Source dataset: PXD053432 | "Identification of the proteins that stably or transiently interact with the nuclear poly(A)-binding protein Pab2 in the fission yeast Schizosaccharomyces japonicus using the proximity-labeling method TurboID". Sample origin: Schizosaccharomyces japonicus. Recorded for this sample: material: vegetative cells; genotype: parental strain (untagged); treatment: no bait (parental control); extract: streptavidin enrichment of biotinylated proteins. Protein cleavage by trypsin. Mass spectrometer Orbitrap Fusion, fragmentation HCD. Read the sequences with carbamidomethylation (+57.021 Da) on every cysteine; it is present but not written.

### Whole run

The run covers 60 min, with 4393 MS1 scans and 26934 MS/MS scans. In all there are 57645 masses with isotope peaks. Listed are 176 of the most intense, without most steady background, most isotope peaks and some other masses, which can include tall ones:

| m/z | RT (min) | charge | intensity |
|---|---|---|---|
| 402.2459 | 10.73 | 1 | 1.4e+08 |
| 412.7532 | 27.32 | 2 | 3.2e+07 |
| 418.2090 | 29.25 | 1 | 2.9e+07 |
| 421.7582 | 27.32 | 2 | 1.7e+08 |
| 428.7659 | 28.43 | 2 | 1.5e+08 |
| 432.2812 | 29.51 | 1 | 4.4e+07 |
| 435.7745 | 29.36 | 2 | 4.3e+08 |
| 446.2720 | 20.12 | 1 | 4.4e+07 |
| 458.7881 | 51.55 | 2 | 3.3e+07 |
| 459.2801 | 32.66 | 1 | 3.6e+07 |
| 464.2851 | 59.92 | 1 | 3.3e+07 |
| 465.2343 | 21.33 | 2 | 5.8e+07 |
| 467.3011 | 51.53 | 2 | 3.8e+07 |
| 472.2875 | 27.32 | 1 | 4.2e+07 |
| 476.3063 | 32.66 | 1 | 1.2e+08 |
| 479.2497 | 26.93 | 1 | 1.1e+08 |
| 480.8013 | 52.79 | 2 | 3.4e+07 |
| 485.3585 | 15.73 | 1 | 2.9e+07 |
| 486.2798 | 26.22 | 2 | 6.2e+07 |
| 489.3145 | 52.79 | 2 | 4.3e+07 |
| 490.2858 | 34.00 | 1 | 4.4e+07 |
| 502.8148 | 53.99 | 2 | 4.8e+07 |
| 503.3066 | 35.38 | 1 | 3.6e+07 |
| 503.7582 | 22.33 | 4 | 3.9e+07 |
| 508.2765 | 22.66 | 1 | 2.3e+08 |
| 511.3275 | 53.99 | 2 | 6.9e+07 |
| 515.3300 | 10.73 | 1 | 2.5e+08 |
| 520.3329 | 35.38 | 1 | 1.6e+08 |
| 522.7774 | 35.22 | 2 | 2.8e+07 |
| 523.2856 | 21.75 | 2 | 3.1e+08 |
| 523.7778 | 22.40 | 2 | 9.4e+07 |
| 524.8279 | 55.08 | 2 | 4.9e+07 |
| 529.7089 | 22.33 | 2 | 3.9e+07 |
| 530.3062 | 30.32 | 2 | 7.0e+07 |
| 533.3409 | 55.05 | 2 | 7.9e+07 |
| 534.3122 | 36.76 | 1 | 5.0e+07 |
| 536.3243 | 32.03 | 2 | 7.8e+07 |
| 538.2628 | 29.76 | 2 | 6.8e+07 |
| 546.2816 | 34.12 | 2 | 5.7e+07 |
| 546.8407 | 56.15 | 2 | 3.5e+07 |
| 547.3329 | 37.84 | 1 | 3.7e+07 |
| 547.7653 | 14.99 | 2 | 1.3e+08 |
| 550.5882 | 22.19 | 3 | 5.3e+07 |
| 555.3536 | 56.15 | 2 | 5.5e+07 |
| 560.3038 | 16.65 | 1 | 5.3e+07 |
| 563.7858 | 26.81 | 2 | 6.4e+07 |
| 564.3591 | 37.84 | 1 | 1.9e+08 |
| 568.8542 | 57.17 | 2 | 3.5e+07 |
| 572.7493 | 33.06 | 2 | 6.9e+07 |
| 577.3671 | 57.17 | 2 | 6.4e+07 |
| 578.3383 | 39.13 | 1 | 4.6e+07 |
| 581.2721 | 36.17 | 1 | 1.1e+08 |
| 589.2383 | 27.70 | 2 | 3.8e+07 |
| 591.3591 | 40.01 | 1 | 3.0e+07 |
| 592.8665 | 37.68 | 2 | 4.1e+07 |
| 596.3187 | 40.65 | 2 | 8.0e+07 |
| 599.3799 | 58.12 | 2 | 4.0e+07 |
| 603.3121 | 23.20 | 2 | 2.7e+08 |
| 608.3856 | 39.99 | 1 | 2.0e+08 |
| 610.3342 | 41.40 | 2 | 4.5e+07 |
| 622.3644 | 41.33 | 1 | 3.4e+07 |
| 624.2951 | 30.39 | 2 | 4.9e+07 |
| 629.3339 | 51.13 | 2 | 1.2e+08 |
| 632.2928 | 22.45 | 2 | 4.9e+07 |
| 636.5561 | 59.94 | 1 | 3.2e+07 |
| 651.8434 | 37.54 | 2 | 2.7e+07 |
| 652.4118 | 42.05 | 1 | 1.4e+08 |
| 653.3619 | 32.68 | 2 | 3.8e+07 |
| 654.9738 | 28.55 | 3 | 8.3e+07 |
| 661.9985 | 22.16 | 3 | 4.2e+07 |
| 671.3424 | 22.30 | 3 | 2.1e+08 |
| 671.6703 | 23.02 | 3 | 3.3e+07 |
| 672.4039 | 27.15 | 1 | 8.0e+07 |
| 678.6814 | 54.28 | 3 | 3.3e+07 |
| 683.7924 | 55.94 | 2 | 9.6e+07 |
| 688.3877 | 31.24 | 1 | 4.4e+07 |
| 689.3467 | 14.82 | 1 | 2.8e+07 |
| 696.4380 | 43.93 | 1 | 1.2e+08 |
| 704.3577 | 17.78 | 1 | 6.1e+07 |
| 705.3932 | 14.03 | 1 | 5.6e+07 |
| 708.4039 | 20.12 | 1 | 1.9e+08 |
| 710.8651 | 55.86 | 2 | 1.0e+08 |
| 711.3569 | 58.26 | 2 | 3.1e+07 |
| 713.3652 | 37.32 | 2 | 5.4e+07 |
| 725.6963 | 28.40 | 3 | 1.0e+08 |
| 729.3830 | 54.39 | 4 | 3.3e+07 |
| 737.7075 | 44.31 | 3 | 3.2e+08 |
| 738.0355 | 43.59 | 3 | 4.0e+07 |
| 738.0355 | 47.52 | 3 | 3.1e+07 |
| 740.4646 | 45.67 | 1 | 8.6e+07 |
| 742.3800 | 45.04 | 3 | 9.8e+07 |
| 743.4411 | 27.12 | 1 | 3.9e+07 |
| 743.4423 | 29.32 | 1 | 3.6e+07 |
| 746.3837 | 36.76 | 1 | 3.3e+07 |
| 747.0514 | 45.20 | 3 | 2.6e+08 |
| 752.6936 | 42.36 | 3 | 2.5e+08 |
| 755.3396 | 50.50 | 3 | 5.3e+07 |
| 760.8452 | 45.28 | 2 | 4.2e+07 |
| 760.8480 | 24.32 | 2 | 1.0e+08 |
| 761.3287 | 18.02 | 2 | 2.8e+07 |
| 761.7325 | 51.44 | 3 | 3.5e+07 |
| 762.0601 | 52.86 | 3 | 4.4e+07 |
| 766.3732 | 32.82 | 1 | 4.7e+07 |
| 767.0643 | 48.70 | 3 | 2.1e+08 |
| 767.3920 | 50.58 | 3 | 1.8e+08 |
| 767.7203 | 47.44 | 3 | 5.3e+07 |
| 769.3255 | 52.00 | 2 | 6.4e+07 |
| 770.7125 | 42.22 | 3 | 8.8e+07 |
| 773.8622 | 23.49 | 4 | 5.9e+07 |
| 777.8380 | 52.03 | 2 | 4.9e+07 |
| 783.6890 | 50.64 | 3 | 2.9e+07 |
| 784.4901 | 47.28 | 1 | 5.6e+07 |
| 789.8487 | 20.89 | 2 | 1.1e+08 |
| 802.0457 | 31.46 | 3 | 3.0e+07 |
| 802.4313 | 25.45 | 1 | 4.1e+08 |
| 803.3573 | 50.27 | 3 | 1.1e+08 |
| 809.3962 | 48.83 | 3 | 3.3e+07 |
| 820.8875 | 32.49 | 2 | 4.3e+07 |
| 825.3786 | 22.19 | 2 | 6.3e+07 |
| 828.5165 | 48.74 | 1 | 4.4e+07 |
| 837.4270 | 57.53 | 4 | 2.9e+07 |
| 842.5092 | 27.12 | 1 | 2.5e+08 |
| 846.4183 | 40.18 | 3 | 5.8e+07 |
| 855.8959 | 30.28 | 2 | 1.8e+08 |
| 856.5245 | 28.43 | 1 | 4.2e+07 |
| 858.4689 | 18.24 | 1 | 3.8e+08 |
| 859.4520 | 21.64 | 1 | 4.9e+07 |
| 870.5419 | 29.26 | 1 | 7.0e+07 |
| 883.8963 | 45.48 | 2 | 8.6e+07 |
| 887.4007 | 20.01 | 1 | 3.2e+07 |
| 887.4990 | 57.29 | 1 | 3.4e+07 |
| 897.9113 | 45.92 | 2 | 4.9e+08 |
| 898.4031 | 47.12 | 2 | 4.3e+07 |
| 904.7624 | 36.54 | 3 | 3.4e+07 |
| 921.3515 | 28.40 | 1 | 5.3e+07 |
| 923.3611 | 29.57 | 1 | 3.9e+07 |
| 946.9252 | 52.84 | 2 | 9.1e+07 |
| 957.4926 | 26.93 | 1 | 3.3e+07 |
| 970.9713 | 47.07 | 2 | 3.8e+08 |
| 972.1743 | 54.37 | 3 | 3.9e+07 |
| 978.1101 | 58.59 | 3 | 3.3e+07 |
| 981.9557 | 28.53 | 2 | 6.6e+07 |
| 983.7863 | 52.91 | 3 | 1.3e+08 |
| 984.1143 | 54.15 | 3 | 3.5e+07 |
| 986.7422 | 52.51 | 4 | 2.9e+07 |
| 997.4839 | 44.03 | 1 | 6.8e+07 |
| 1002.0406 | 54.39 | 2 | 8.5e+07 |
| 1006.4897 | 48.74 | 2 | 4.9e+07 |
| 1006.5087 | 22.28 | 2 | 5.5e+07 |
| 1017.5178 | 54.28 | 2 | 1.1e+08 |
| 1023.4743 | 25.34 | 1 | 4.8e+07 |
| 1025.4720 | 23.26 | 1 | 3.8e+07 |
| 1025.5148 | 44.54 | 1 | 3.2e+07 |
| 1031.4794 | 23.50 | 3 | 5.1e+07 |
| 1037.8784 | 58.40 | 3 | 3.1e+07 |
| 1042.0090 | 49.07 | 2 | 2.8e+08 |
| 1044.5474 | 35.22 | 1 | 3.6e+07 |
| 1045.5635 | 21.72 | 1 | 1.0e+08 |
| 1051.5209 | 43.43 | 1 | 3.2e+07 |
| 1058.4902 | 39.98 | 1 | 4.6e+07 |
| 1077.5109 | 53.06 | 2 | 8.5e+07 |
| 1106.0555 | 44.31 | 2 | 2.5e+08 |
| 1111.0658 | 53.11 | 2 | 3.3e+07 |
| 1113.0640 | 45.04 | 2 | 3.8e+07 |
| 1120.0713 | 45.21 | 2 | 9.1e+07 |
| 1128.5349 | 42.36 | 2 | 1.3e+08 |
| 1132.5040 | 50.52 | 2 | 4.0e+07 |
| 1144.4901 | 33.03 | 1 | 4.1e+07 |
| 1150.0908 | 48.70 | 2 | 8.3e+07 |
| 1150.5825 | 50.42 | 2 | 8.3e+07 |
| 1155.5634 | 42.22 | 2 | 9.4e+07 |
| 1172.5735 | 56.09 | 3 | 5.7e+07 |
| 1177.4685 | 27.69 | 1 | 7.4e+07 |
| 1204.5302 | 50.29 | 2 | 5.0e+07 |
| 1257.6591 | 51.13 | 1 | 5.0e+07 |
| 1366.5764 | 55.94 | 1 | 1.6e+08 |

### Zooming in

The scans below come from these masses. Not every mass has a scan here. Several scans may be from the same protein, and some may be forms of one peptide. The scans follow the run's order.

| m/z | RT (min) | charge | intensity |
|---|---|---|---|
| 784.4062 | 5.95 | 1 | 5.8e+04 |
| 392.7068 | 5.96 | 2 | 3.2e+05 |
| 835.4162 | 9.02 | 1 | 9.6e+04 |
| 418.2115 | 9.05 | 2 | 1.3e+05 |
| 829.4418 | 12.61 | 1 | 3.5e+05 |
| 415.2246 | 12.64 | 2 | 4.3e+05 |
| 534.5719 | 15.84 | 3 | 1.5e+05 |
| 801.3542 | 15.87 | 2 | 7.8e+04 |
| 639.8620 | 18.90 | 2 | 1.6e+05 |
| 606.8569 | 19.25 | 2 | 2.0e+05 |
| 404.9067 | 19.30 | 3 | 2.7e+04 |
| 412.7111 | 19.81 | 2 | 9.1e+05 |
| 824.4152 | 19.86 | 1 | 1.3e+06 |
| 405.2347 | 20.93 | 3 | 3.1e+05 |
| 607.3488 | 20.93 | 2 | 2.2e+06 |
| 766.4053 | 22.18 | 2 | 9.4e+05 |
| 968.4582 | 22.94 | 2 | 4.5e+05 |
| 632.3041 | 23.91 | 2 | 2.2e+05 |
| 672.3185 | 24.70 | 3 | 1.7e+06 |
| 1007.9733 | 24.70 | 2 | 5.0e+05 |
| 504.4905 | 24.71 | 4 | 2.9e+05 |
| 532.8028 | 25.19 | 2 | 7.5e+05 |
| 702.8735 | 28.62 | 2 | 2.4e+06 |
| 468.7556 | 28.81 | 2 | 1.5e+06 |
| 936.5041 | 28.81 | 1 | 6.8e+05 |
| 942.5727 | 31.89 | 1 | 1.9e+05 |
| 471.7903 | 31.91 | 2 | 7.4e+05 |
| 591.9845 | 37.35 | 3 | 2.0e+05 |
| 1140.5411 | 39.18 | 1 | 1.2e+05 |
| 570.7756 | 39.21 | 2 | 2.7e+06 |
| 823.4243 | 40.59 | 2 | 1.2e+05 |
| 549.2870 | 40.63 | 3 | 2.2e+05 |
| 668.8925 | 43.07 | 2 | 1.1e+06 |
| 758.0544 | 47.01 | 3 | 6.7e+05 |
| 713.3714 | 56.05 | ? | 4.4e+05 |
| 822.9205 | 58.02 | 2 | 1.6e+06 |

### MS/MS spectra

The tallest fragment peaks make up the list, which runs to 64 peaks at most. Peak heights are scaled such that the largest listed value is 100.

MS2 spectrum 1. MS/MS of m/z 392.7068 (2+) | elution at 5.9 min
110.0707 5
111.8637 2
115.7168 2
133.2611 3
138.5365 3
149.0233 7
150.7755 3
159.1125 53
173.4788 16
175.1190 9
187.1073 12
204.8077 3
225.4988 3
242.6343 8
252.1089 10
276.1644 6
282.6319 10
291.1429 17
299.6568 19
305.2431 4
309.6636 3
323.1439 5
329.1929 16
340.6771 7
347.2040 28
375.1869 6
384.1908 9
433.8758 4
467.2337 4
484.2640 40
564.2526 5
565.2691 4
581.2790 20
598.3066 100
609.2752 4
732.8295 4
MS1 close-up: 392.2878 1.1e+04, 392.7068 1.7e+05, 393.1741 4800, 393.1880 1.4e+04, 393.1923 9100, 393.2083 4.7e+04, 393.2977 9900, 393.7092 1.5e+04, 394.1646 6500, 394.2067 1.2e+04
Peptide candidates:
  SVNHATR [near certain, 98%]
Peak identities: immonium H = 110.0707, a2 = 159.1125, y1 = 175.1190, b2 = 187.1073, y4++ = 242.6343, NH internal = 252.1089, y2 = 276.1644, y5-NH3++ = 291.1429, y5++ = 299.6568, NHA internal = 323.1439, y3-H2O = 329.1929, y6-NH3++ = 340.6771, y3 = 347.2040, precursor-NH3++ = 384.1908, y4-NH3 = 467.2337, y4 = 484.2640, y5-NH3 = 581.2790, y5 = 598.3066

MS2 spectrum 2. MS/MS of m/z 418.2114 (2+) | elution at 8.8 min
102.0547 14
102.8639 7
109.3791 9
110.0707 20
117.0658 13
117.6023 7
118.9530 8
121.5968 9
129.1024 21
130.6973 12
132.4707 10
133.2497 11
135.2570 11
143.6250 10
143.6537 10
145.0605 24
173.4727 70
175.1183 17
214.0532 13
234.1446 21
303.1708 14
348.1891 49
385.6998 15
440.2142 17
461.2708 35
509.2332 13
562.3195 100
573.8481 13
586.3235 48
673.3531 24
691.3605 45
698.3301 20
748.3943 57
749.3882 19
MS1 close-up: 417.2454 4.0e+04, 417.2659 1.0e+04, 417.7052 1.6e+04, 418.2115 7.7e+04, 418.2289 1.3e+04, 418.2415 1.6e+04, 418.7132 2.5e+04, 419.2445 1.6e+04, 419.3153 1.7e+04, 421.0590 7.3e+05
Peptide candidates:
  SGETLNSK [near certain, 99%]
Peak identities: immonium E = 102.0547, a2 = 117.0658, y1-H2O = 129.1024, b2 = 145.0605, y2 = 234.1446, y3 = 348.1891, y4 = 461.2708, y5 = 562.3195, y6-H2O = 673.3531, y6 = 691.3605

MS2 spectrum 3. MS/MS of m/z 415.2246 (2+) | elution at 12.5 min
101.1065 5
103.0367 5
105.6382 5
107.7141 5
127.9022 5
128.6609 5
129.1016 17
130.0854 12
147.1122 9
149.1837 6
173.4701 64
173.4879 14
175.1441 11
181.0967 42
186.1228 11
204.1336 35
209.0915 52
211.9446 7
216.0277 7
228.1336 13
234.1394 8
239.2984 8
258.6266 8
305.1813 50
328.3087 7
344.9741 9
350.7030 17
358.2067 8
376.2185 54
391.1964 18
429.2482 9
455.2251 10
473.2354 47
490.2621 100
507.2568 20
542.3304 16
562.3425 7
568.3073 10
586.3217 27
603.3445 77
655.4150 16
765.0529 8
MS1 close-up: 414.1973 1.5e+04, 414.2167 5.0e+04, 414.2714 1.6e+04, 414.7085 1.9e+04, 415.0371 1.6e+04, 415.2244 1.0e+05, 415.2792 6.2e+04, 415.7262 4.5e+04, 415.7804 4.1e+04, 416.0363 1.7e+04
Peptide candidates:
  EPLNATGK [near certain, 99%]
Peak identities: immonium K = 101.1065, y1-H2O = 129.1016, y1-NH3 = 130.0854, y1 = 147.1122, y2-H2O = 186.1228, y2 = 204.1336, b2-H2O = 209.0915, LN internal = 228.1336, y3 = 305.1813, y7++ = 350.7030, y4-H2O = 358.2067, y4 = 376.2185, y5-NH3 = 473.2354, y5 = 490.2621, b5-H2O = 507.2568, y6-NH3 = 586.3217, y6 = 603.3445

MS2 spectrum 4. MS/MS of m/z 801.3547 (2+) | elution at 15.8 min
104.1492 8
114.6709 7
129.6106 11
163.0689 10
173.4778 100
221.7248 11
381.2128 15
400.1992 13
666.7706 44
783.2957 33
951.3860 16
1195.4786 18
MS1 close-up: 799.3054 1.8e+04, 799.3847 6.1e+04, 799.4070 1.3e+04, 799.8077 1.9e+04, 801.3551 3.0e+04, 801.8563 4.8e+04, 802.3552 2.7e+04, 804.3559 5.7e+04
Peptide candidates:
  GIVHEDGECSHYAK [very likely, 90%]
Peak identities: y3 = 381.2128, y11++ = 666.7706, y8 = 951.3860, y10 = 1195.4786

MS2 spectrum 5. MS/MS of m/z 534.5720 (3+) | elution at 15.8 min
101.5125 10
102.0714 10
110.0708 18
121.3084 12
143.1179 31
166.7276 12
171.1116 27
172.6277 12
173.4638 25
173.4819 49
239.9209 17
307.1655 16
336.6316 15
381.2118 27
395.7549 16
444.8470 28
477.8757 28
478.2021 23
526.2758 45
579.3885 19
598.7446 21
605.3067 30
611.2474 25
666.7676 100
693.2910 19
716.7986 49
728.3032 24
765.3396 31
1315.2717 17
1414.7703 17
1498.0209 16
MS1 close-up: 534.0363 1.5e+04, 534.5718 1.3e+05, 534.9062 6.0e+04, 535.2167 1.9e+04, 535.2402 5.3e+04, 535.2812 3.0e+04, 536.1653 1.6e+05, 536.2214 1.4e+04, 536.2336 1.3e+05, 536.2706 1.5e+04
Peptide candidates:
  GIVHEDGECSHYAK [very likely, 90%]
Peak identities: immonium H = 110.0708, a2 = 143.1179, b2 = 171.1116, y3 = 381.2118, y11+++ = 444.8470, y5 = 605.3067, b11++ = 611.2474, y11++ = 666.7676, b13++ = 728.3032, y6 = 765.3396

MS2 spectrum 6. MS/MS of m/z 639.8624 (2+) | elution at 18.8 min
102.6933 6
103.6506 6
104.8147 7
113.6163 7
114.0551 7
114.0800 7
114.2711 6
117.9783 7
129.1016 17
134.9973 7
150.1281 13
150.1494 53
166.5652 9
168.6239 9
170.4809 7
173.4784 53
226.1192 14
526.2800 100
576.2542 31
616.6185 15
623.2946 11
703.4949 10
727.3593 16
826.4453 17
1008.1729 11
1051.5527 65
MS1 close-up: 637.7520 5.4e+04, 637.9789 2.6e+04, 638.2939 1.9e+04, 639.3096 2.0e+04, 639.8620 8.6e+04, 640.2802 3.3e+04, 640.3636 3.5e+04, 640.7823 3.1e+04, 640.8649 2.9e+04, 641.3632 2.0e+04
Peptide candidates:
  KVPQVQTEPPR [likely, 70%]
  another sequence or form [long shot, 30%]
Peak identities: y9++ = 526.2800, y6 = 727.3593, y7 = 826.4453, y9 = 1051.5527

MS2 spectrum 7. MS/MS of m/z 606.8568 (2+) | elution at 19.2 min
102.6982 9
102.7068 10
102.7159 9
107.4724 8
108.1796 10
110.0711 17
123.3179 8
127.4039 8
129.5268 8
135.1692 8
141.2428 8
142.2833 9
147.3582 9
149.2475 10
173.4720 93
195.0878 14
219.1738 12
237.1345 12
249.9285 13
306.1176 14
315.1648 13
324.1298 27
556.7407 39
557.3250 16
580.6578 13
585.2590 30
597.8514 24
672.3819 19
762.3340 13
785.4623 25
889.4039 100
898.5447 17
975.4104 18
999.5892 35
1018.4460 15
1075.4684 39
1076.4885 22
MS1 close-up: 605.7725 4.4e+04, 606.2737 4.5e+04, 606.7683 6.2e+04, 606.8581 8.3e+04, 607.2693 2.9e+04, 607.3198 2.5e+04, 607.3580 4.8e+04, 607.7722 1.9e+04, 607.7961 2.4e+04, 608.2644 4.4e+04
Peptide candidates:
  VNTLIRPNGTK [near certain, 99%]
Peak identities: b3 = 315.1648, y10++ = 557.3250, precursor-H2O++ = 597.8514, y6 = 672.3819, y7 = 785.4623, y8 = 898.5447, y9 = 999.5892

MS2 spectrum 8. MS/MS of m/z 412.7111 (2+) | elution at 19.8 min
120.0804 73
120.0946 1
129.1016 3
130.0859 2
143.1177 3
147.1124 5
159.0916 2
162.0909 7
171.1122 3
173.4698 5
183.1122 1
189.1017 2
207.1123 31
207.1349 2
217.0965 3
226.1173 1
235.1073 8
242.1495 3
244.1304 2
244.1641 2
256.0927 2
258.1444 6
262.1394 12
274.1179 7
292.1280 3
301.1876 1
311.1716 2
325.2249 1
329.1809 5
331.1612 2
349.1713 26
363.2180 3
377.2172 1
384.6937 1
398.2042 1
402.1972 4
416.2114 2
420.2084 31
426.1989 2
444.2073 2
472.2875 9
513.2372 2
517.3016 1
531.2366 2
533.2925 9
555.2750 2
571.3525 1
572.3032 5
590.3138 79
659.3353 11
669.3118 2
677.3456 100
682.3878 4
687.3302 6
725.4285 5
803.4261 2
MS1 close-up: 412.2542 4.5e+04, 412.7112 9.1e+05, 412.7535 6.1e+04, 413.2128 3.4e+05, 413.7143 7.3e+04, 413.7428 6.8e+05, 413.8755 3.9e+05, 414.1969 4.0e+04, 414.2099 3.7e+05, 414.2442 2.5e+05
Peptide candidates:
  FSGLASDK [near certain, 99%]
Peak identities: immonium F = 120.0804, y1-H2O = 129.1016, y1-NH3 = 130.0859, GL-CO internal = 143.1177, y1 = 147.1124, GL internal = 171.1122, a2 = 207.1123, b2-H2O = 217.0965, b2 = 235.1073, GLA internal = 242.1495, y2-H2O = 244.1304, y5-H2O++ = 258.1444, y2 = 262.1394, b3-H2O = 274.1179, b3 = 292.1280, SGLA internal = 329.1809, y3-H2O = 331.1612, y3 = 349.1713, y4-H2O = 402.1972, y4 = 420.2084, y5 = 533.2925, y6-H2O = 572.3032, y6 = 590.3138, y7-H2O = 659.3353, y7 = 677.3456

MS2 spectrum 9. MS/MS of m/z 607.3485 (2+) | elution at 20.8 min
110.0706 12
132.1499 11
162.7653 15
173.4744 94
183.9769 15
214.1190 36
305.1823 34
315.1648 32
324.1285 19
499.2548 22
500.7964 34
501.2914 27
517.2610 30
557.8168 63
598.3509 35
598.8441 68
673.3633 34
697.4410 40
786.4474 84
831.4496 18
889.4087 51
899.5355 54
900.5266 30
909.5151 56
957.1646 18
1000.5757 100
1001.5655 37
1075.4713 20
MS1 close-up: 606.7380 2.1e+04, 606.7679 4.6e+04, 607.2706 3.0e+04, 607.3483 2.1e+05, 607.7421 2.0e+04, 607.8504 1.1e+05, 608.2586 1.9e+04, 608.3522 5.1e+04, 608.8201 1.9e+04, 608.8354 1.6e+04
Against scan 7, this peptide measures about 0.98 Da heavier. Recurring here: scan 7's b3. Shifted by that mass, divided by the ion's charge: that scan's y6 to 673.3633, y7 to 786.4474, y8 to 899.5355, y9 to 1000.5757, y10++ to 557.8168.
Peptide candidates:
  VNTLIRPN[+0.9840]GTK [near certain, 98%]
Peak identities: b2 = 214.1190, y3 = 305.1823, b3 = 315.1648, y5-H2O = 499.2548, y9++ = 500.7964, y5 = 517.2610, y10++ = 557.8168, precursor-H2O++ = 598.3509, precursor-NH3++ = 598.8441, y6 = 673.3633, b6 = 697.4410, y7 = 786.4474, y8 = 899.5355, b8 = 909.5151, y9 = 1000.5757

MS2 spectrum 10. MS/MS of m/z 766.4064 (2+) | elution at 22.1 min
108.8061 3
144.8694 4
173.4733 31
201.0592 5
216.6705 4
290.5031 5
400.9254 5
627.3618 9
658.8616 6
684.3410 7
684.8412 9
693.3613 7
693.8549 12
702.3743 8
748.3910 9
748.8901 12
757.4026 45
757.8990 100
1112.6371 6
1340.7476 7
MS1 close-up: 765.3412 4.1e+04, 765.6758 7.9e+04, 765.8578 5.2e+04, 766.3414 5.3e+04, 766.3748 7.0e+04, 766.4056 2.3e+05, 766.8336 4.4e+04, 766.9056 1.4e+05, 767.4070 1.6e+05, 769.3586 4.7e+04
Peptide candidates: unknown

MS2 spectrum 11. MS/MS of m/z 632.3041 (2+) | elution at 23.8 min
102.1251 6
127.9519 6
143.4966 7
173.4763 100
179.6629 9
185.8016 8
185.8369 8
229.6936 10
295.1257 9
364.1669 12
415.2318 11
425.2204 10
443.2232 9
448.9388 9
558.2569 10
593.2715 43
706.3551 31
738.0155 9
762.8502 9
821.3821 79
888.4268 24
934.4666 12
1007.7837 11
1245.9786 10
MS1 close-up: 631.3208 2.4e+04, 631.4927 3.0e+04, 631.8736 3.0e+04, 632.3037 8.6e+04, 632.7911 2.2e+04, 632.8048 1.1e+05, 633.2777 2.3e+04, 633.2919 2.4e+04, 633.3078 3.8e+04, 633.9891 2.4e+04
Peptide candidates:
  AGSNIDLGTACGK [very likely, 90%]
Peak identities: y3 = 364.1669, a5 = 415.2318, b5 = 443.2232, b6 = 558.2569, y6 = 593.2715, y7 = 706.3551, y8 = 821.3821, y9 = 934.4666

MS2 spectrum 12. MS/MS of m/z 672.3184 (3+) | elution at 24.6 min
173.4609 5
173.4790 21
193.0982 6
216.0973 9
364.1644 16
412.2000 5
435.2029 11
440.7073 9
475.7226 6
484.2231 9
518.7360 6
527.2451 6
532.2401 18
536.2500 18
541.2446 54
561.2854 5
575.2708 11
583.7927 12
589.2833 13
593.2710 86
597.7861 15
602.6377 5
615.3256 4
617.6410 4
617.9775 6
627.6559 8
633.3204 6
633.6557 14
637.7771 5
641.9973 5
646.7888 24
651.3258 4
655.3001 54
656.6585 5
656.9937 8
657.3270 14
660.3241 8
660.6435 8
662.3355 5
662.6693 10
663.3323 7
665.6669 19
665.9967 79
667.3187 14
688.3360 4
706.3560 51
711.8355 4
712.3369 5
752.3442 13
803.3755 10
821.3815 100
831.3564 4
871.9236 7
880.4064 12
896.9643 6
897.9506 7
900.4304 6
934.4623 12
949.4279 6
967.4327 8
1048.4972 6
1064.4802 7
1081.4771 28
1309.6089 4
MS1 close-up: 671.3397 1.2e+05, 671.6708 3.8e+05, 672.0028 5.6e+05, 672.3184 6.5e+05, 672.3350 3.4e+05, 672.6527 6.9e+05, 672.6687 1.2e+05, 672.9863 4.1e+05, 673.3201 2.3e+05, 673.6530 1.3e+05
Against scan 11, the neutral mass is about 751.34 Da heavier. Recurring here: scan 11's y3, y6, y7, y8 and y9.
Peptide candidates:
  TNVHHYAGSNIDLGTACGK [near certain, 99%]
Peak identities: b2 = 216.0973, y3 = 364.1644, b7++ = 412.2000, y4 = 435.2029, b8++ = 440.7073, b9++ = 484.2231, b10-H2O++ = 532.2401, y5 = 536.2500, b10++ = 541.2446, a5 = 561.2854, b5 = 589.2833, y6 = 593.2710, b11++ = 597.7861, b12-NH3++ = 646.7888, b12++ = 655.3001, y7 = 706.3560, b13++ = 711.8355, b13++ M+1 = 712.3369, b6 = 752.3442, y8-H2O = 803.3755, y8 = 821.3815, b8 = 880.4064, y17++ = 900.4304, y9 = 934.4623, b9-H2O = 949.4279, b9 = 967.4327, b10 = 1081.4771

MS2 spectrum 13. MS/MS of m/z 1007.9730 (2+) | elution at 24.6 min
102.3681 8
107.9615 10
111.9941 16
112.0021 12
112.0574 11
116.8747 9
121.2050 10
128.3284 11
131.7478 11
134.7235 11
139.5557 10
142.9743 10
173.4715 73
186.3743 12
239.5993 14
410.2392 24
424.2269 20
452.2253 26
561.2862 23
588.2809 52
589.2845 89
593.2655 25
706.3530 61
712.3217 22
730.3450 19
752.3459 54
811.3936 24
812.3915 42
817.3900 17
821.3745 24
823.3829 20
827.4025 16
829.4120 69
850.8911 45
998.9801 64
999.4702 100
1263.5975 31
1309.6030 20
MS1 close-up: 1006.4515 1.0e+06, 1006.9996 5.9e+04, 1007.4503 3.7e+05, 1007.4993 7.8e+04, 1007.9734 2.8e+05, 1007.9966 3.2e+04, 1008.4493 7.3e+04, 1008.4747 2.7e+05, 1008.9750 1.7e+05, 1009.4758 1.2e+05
The same neutral mass as scan 12, in a different charge state and at about the same time. Shared peaks include scan 12's b5, b6, y6, y7 and y8.
Peptide candidates:
  TNVHHYAGSNIDLGTACGK [very likely, 90%]
Peak identities: a4 = 424.2269, b4 = 452.2253, a5 = 561.2862, b5 = 589.2845, y6 = 593.2655, y7 = 706.3530, b6 = 752.3459, b16-H2O++ = 817.3900, y8 = 821.3745, b7 = 823.3829, y16++ = 850.8911, precursor-NH3++ = 999.4702, y13 = 1263.5975, b12 = 1309.6030

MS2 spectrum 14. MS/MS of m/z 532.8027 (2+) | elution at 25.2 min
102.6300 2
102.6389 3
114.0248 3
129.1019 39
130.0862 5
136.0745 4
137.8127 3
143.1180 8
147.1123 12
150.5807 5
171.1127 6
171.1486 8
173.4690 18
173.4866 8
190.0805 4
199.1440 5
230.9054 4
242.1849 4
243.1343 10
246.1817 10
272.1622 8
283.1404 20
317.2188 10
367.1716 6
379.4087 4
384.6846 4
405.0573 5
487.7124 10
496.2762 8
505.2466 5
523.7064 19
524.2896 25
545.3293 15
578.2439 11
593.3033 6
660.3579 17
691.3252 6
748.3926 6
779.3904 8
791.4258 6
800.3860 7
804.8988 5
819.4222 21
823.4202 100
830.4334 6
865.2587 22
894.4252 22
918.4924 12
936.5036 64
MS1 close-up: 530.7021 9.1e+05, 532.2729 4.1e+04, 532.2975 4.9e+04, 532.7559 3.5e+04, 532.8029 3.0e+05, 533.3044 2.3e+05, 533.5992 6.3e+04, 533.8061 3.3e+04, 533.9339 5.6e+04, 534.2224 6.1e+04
Peptide candidates:
  KLYDVEAVK [near certain, 99%]
Peak identities: y1-H2O = 129.1019, y1-NH3 = 130.0862, immonium Y = 136.0745, AV-CO internal = 143.1180, y1 = 147.1123, AV internal = 171.1127, b2 = 242.1849, y2 = 246.1817, y3 = 317.2188, precursor-NH3++ = 524.2896, y5 = 545.3293, y6 = 660.3579, b6 = 748.3926, a7 = 791.4258, b7 = 819.4222, y7 = 823.4202, b8 = 918.4924, y8 = 936.5036

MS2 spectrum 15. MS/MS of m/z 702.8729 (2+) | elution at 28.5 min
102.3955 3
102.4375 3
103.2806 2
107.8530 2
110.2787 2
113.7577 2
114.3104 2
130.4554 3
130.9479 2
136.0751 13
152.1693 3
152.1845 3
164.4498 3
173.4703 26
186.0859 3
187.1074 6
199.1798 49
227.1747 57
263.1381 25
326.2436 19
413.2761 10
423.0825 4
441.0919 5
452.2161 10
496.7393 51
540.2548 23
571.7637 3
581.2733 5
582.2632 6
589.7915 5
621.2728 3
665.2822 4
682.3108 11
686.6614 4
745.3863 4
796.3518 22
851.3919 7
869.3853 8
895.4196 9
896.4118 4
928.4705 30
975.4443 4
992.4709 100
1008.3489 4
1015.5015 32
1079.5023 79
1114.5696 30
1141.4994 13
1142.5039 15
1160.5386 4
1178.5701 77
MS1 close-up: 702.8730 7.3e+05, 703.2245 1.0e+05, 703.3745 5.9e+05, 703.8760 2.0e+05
Peptide candidates:
  IIVSPVNTESAM[+15.9949]K [near certain, 99%]
Peak identities: VS internal = 187.1074, a2 = 199.1798, b2 = 227.1747, b3 = 326.2436, b4 = 413.2761, y4 = 452.2161, y9++ = 496.7393, y10++ = 540.2548, y11-NH3++ = 581.2733, y11++ = 589.7915, y6-NH3 = 665.2822, y6 = 682.3108, y7 = 796.3518, y8 = 895.4196, y9-CH4SO = 928.4705, y9-NH3 = 975.4443, y9 = 992.4709, y10-CH4SO = 1015.5015, y10 = 1079.5023, y11-CH4SO = 1114.5696, y11 = 1178.5701

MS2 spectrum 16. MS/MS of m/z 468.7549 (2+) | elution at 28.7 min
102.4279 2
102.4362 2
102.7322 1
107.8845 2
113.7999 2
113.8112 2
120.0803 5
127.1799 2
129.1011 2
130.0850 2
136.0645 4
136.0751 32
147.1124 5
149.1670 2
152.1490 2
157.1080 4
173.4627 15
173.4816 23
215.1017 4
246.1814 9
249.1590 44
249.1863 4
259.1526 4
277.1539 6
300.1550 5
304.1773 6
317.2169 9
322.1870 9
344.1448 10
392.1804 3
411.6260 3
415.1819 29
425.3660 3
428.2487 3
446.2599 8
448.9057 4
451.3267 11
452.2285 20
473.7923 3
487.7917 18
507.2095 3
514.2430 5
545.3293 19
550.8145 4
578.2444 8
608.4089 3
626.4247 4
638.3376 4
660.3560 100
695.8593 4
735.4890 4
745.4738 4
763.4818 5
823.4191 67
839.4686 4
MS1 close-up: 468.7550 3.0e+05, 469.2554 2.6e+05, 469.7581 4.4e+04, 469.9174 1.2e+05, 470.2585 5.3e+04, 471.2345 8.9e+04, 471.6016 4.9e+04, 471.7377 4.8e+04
Compared with scan 14, this peptide measures about 128.10 Da lighter. Recurring here: that scan's y1, y2, y3, y5, y6 and y7.
Peptide candidates:
  LYDVEAVK [near certain, 99%]
Peak identities: y1-H2O = 129.1011, y1-NH3 = 130.0850, immonium Y = 136.0751, y1 = 147.1124, DV internal = 215.1017, y2 = 246.1814, a2 = 249.1590, b2 = 277.1539, VEA internal = 300.1550, y3 = 317.2169, DVE internal = 344.1448, b3 = 392.1804, DVEA internal = 415.1819, y4-H2O = 428.2487, y4 = 446.2599, YDVE internal = 507.2095, y5 = 545.3293, y6 = 660.3560, y7 = 823.4191

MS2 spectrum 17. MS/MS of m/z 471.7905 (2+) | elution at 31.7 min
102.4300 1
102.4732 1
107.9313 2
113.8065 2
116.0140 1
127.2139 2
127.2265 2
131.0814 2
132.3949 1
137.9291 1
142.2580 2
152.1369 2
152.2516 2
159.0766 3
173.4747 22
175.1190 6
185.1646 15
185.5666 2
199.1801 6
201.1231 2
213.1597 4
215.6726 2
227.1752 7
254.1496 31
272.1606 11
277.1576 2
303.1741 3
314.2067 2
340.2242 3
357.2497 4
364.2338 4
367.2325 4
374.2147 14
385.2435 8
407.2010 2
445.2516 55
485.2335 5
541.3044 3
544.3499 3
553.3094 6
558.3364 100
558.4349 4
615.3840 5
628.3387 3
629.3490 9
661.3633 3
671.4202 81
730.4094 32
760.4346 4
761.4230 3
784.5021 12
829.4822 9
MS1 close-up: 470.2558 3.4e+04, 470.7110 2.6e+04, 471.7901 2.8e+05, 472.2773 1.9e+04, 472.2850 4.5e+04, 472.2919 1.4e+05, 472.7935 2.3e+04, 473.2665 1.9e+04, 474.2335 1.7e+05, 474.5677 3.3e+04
Peptide candidates:
  ASILLAAQR [near certain, 99%]
Peak identities: a2 = 131.0814, b2 = 159.0766, y1 = 175.1190, IL-CO internal = 199.1801, SI internal = 201.1231, IL internal = 227.1752, b3-H2O = 254.1496, b3 = 272.1606, y2 = 303.1741, SIL internal = 314.2067, a4 = 357.2497, b4-H2O = 367.2325, y3 = 374.2147, b4 = 385.2435, y4 = 445.2516, y5-NH3 = 541.3044, y5 = 558.3364, y6 = 671.4202, y7 = 784.5021

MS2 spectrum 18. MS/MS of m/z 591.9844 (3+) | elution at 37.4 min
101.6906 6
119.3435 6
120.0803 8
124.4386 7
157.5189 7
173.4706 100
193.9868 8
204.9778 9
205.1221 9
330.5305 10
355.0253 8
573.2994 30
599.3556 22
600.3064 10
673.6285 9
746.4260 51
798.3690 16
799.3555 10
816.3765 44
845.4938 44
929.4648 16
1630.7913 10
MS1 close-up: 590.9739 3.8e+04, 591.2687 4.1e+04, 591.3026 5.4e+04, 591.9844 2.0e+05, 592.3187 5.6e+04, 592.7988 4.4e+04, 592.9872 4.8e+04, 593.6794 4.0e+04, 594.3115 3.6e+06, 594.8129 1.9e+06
Peptide candidates:
  KIEDDNTLVFTTHLK [very likely, 90%]
Peak identities: immonium F = 120.0803, y5 = 599.3556, y6 = 746.4260, b7-H2O = 798.3690, b7-NH3 = 799.3555, b7 = 816.3765, y7 = 845.4938, b8 = 929.4648

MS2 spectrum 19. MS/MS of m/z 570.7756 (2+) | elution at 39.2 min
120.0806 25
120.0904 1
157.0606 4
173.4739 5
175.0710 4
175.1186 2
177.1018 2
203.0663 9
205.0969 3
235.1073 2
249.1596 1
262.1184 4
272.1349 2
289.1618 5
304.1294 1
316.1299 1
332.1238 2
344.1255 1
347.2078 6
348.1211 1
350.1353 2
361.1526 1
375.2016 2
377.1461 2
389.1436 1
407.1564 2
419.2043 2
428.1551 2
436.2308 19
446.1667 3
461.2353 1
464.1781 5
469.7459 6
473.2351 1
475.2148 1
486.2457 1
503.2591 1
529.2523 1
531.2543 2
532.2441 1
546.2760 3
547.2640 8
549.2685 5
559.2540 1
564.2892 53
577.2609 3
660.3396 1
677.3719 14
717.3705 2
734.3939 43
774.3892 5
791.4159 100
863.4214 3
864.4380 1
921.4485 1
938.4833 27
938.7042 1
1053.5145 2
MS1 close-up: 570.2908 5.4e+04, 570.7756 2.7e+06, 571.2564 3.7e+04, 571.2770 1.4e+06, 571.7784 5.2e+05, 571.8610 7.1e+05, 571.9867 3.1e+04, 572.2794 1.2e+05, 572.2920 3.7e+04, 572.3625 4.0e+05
Peptide candidates:
  SDFGGIQFNR [near certain, 99%]
Peak identities: immonium F = 120.0806, a2 = 175.0710, y1 = 175.1186, FG-CO internal = 177.1018, b2 = 203.0663, FG internal = 205.0969, FN internal = 262.1184, y2-NH3 = 272.1349, y2 = 289.1618, b3-H2O = 332.1238, b3 = 350.1353, FGGI internal = 375.2016, DFGG internal = 377.1461, b4-H2O = 389.1436, b4 = 407.1564, y3-NH3 = 419.2043, y3 = 436.2308, b5-H2O = 446.1667, y8-NH3++ = 461.2353, b5 = 464.1781, y8++ = 469.7459, IQFN internal = 503.2591, y4-H2O = 546.2760, y4-NH3 = 547.2640, a6 = 549.2685, b6-H2O = 559.2540, y4 = 564.2892, b6 = 577.2609, y5 = 677.3719, y6-NH3 = 717.3705, y6 = 734.3939, y7-NH3 = 774.3892, y7 = 791.4159, y8 = 938.4833, y9 = 1053.5145

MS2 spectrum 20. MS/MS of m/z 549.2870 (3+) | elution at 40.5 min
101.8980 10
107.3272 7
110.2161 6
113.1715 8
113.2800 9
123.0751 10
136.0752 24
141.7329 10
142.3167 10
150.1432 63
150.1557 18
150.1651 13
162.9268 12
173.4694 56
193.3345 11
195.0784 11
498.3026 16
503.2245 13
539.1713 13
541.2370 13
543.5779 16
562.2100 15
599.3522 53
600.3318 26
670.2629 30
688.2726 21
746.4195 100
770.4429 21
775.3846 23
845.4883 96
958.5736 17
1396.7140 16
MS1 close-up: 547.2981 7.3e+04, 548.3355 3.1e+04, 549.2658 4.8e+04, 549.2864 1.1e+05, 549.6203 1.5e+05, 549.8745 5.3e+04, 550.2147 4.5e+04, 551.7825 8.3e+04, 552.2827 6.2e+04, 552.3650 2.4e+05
Compared with scan 18, this peptide measures about 128.09 Da lighter. The peaks in common include that scan's y5, y6 and y7. Moved by the same mass: that scan's b7 to 688.2726 (b6 here).
Peptide candidates:
  IEDDNTLVFTTHLK [very likely, 90%]
Peak identities: y4 = 498.3026, y5 = 599.3522, b6-H2O = 670.2629, b6 = 688.2726, y6 = 746.4195, y7 = 845.4883, y8 = 958.5736

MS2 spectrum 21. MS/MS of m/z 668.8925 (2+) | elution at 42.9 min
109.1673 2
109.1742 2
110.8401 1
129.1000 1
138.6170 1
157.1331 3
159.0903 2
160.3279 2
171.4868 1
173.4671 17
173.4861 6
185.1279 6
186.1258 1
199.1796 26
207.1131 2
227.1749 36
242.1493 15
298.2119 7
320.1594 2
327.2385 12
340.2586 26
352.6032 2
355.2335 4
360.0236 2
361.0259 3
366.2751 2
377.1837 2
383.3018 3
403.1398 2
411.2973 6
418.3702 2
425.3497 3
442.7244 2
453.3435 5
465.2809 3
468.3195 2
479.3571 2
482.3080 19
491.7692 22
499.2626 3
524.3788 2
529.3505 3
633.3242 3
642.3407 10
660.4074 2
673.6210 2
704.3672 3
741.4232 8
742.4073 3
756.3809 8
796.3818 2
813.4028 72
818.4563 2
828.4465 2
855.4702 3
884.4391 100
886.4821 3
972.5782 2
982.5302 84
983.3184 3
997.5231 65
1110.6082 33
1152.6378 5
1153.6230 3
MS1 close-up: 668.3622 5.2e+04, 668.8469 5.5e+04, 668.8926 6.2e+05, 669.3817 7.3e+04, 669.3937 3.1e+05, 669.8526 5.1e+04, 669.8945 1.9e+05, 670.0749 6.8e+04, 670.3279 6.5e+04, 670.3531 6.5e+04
Peptide candidates:
  LIIIAGNCPPLR [near certain, 99%]
Peak identities: IA-CO internal = 157.1331, IA internal = 185.1279, a2 = 199.1796, b2 = 227.1749, IAG internal = 242.1493, IIA internal = 298.2119, b3 = 340.2586, IIAG internal = 355.2335, AGNC internal = 403.1398, IIIA internal = 411.2973, a4 = 425.3497, y8++ = 442.7244, b4 = 453.3435, y4-NH3 = 465.2809, y4 = 482.3080, y9++ = 499.2626, b5 = 524.3788, y5 = 642.3407, y6 = 756.3809, y7-NH3 = 796.3818, y7 = 813.4028, b8 = 855.4702, y8 = 884.4391, y9 = 997.5231, y10 = 1110.6082

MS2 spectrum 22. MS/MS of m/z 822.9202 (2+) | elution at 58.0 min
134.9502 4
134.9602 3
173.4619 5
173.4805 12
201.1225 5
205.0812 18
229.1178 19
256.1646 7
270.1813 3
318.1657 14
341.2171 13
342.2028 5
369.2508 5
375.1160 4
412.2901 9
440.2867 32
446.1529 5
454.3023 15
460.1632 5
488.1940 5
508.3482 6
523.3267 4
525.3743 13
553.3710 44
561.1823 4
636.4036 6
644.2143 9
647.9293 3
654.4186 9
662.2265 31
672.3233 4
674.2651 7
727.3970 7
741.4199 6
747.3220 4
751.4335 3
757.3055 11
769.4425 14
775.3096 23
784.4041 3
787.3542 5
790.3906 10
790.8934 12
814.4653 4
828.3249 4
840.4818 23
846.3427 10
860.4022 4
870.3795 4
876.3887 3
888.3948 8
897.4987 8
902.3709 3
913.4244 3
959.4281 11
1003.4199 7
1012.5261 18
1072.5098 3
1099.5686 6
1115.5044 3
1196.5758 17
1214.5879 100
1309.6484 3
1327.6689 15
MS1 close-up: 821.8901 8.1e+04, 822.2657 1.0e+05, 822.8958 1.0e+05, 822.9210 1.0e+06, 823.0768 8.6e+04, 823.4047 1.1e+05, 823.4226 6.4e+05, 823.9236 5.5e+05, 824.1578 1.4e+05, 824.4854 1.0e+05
Peptide candidates:
  VGVLAITDAGDSDILDA [near certain, 99%]
Peak identities: DI-CO internal = 201.1225, y2 = 205.0812, DI internal = 229.1178, b3 = 256.1646, GVL internal = 270.1813, y3 = 318.1657, GVLA internal = 341.2171, DIL internal = 342.2028, b4 = 369.2508, GDSD internal = 375.1160, a5 = 412.2901, b5 = 440.2867, a6 = 525.3743, b6 = 553.3710, b7-H2O = 636.4036, b7 = 654.4186, b8-H2O = 751.4335, b8 = 769.4425, y8-H2O = 787.3542, b9 = 840.4818, y9 = 876.3887, b10 = 897.4987, b11 = 1012.5261, b12 = 1099.5686, b13-H2O = 1196.5758, b13 = 1214.5879, b14-H2O = 1309.6484, b14 = 1327.6689

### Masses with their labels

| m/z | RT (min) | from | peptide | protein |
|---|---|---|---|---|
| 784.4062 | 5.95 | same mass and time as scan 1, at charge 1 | SVNHATR | rpl25b |
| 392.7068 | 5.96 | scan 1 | SVNHATR | rpl25b |
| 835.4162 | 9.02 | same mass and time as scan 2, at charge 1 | SGETLNSK | rpl30 |
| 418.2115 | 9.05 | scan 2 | SGETLNSK | rpl30 |
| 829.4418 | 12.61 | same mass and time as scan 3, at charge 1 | EPLNATGK | rpl44 |
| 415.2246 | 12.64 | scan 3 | EPLNATGK | rpl44 |
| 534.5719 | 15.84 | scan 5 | GIVHEDGECSHYAK | fma2 |
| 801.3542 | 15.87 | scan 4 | GIVHEDGECSHYAK | fma2 |
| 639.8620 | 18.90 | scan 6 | KVPQVQTEPPR (uncertain) | fma2, if the peptide is right |
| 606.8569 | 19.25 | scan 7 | VNTLIRPNGTK | rpl25b |
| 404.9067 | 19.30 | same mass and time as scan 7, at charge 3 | VNTLIRPNGTK | rpl25b |
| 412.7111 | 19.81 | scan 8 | FSGLASDK | rpl44 |
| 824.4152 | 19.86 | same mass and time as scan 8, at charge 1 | FSGLASDK | rpl44 |
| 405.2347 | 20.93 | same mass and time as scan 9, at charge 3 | VNTLIRPN[+0.9840]GTK | rpl25b |
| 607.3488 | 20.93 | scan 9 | VNTLIRPN[+0.9840]GTK | rpl25b |
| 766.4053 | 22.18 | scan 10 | unknown | - |
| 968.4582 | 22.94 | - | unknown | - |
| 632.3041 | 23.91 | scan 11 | AGSNIDLGTACGK | rpl30 |
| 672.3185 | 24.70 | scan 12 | TNVHHYAGSNIDLGTACGK | rpl30 |
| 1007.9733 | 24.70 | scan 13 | TNVHHYAGSNIDLGTACGK | rpl30 |
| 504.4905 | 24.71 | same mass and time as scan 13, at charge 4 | TNVHHYAGSNIDLGTACGK | rpl30 |
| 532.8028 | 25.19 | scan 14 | KLYDVEAVK | rpl25b |
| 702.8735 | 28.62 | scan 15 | IIVSPVNTESAM[+15.9949]K | rpl25b |
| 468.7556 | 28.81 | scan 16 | LYDVEAVK | rpl25b |
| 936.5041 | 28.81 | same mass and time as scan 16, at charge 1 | LYDVEAVK | rpl25b |
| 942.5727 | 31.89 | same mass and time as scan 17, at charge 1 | ASILLAAQR | rpl44 |
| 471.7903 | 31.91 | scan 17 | ASILLAAQR | rpl44 |
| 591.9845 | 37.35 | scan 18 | KIEDDNTLVFTTHLK | rpl25b |
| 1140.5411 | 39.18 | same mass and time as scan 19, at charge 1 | SDFGGIQFNR | rpl44 |
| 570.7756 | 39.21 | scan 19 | SDFGGIQFNR | rpl44 |
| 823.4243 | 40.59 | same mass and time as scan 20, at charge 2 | IEDDNTLVFTTHLK | rpl25b |
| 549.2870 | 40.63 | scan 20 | IEDDNTLVFTTHLK | rpl25b |
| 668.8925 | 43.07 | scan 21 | LIIIAGNCPPLR | rpl30 |
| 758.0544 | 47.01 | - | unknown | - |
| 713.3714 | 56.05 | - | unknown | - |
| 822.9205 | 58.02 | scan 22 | VGVLAITDAGDSDILDA | rpl30 |

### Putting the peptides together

- Scans 1, 7, 9, 14, 15, 16, 18 and 20: 7 peptides of 60S ribosomal protein L25 (rpl25b, B6K1B5). These scans cover residues 49-55, 61-88 and 100-119 of its 141 residues.
- Scans 2, 11, 12, 13, 21 and 22: 5 peptides of 60S ribosomal protein L30 (rpl30, B6K433). These scans cover residues 12-19, 47-58, 71-89 and 93-109 of its 109 residues.
- Scans 3, 8, 17 and 19: 4 peptides of 60S ribosomal protein L28/L44 (rpl44, B6JWF0). These scans cover residues 23-40, 45-52 and 120-128 of its 133 residues.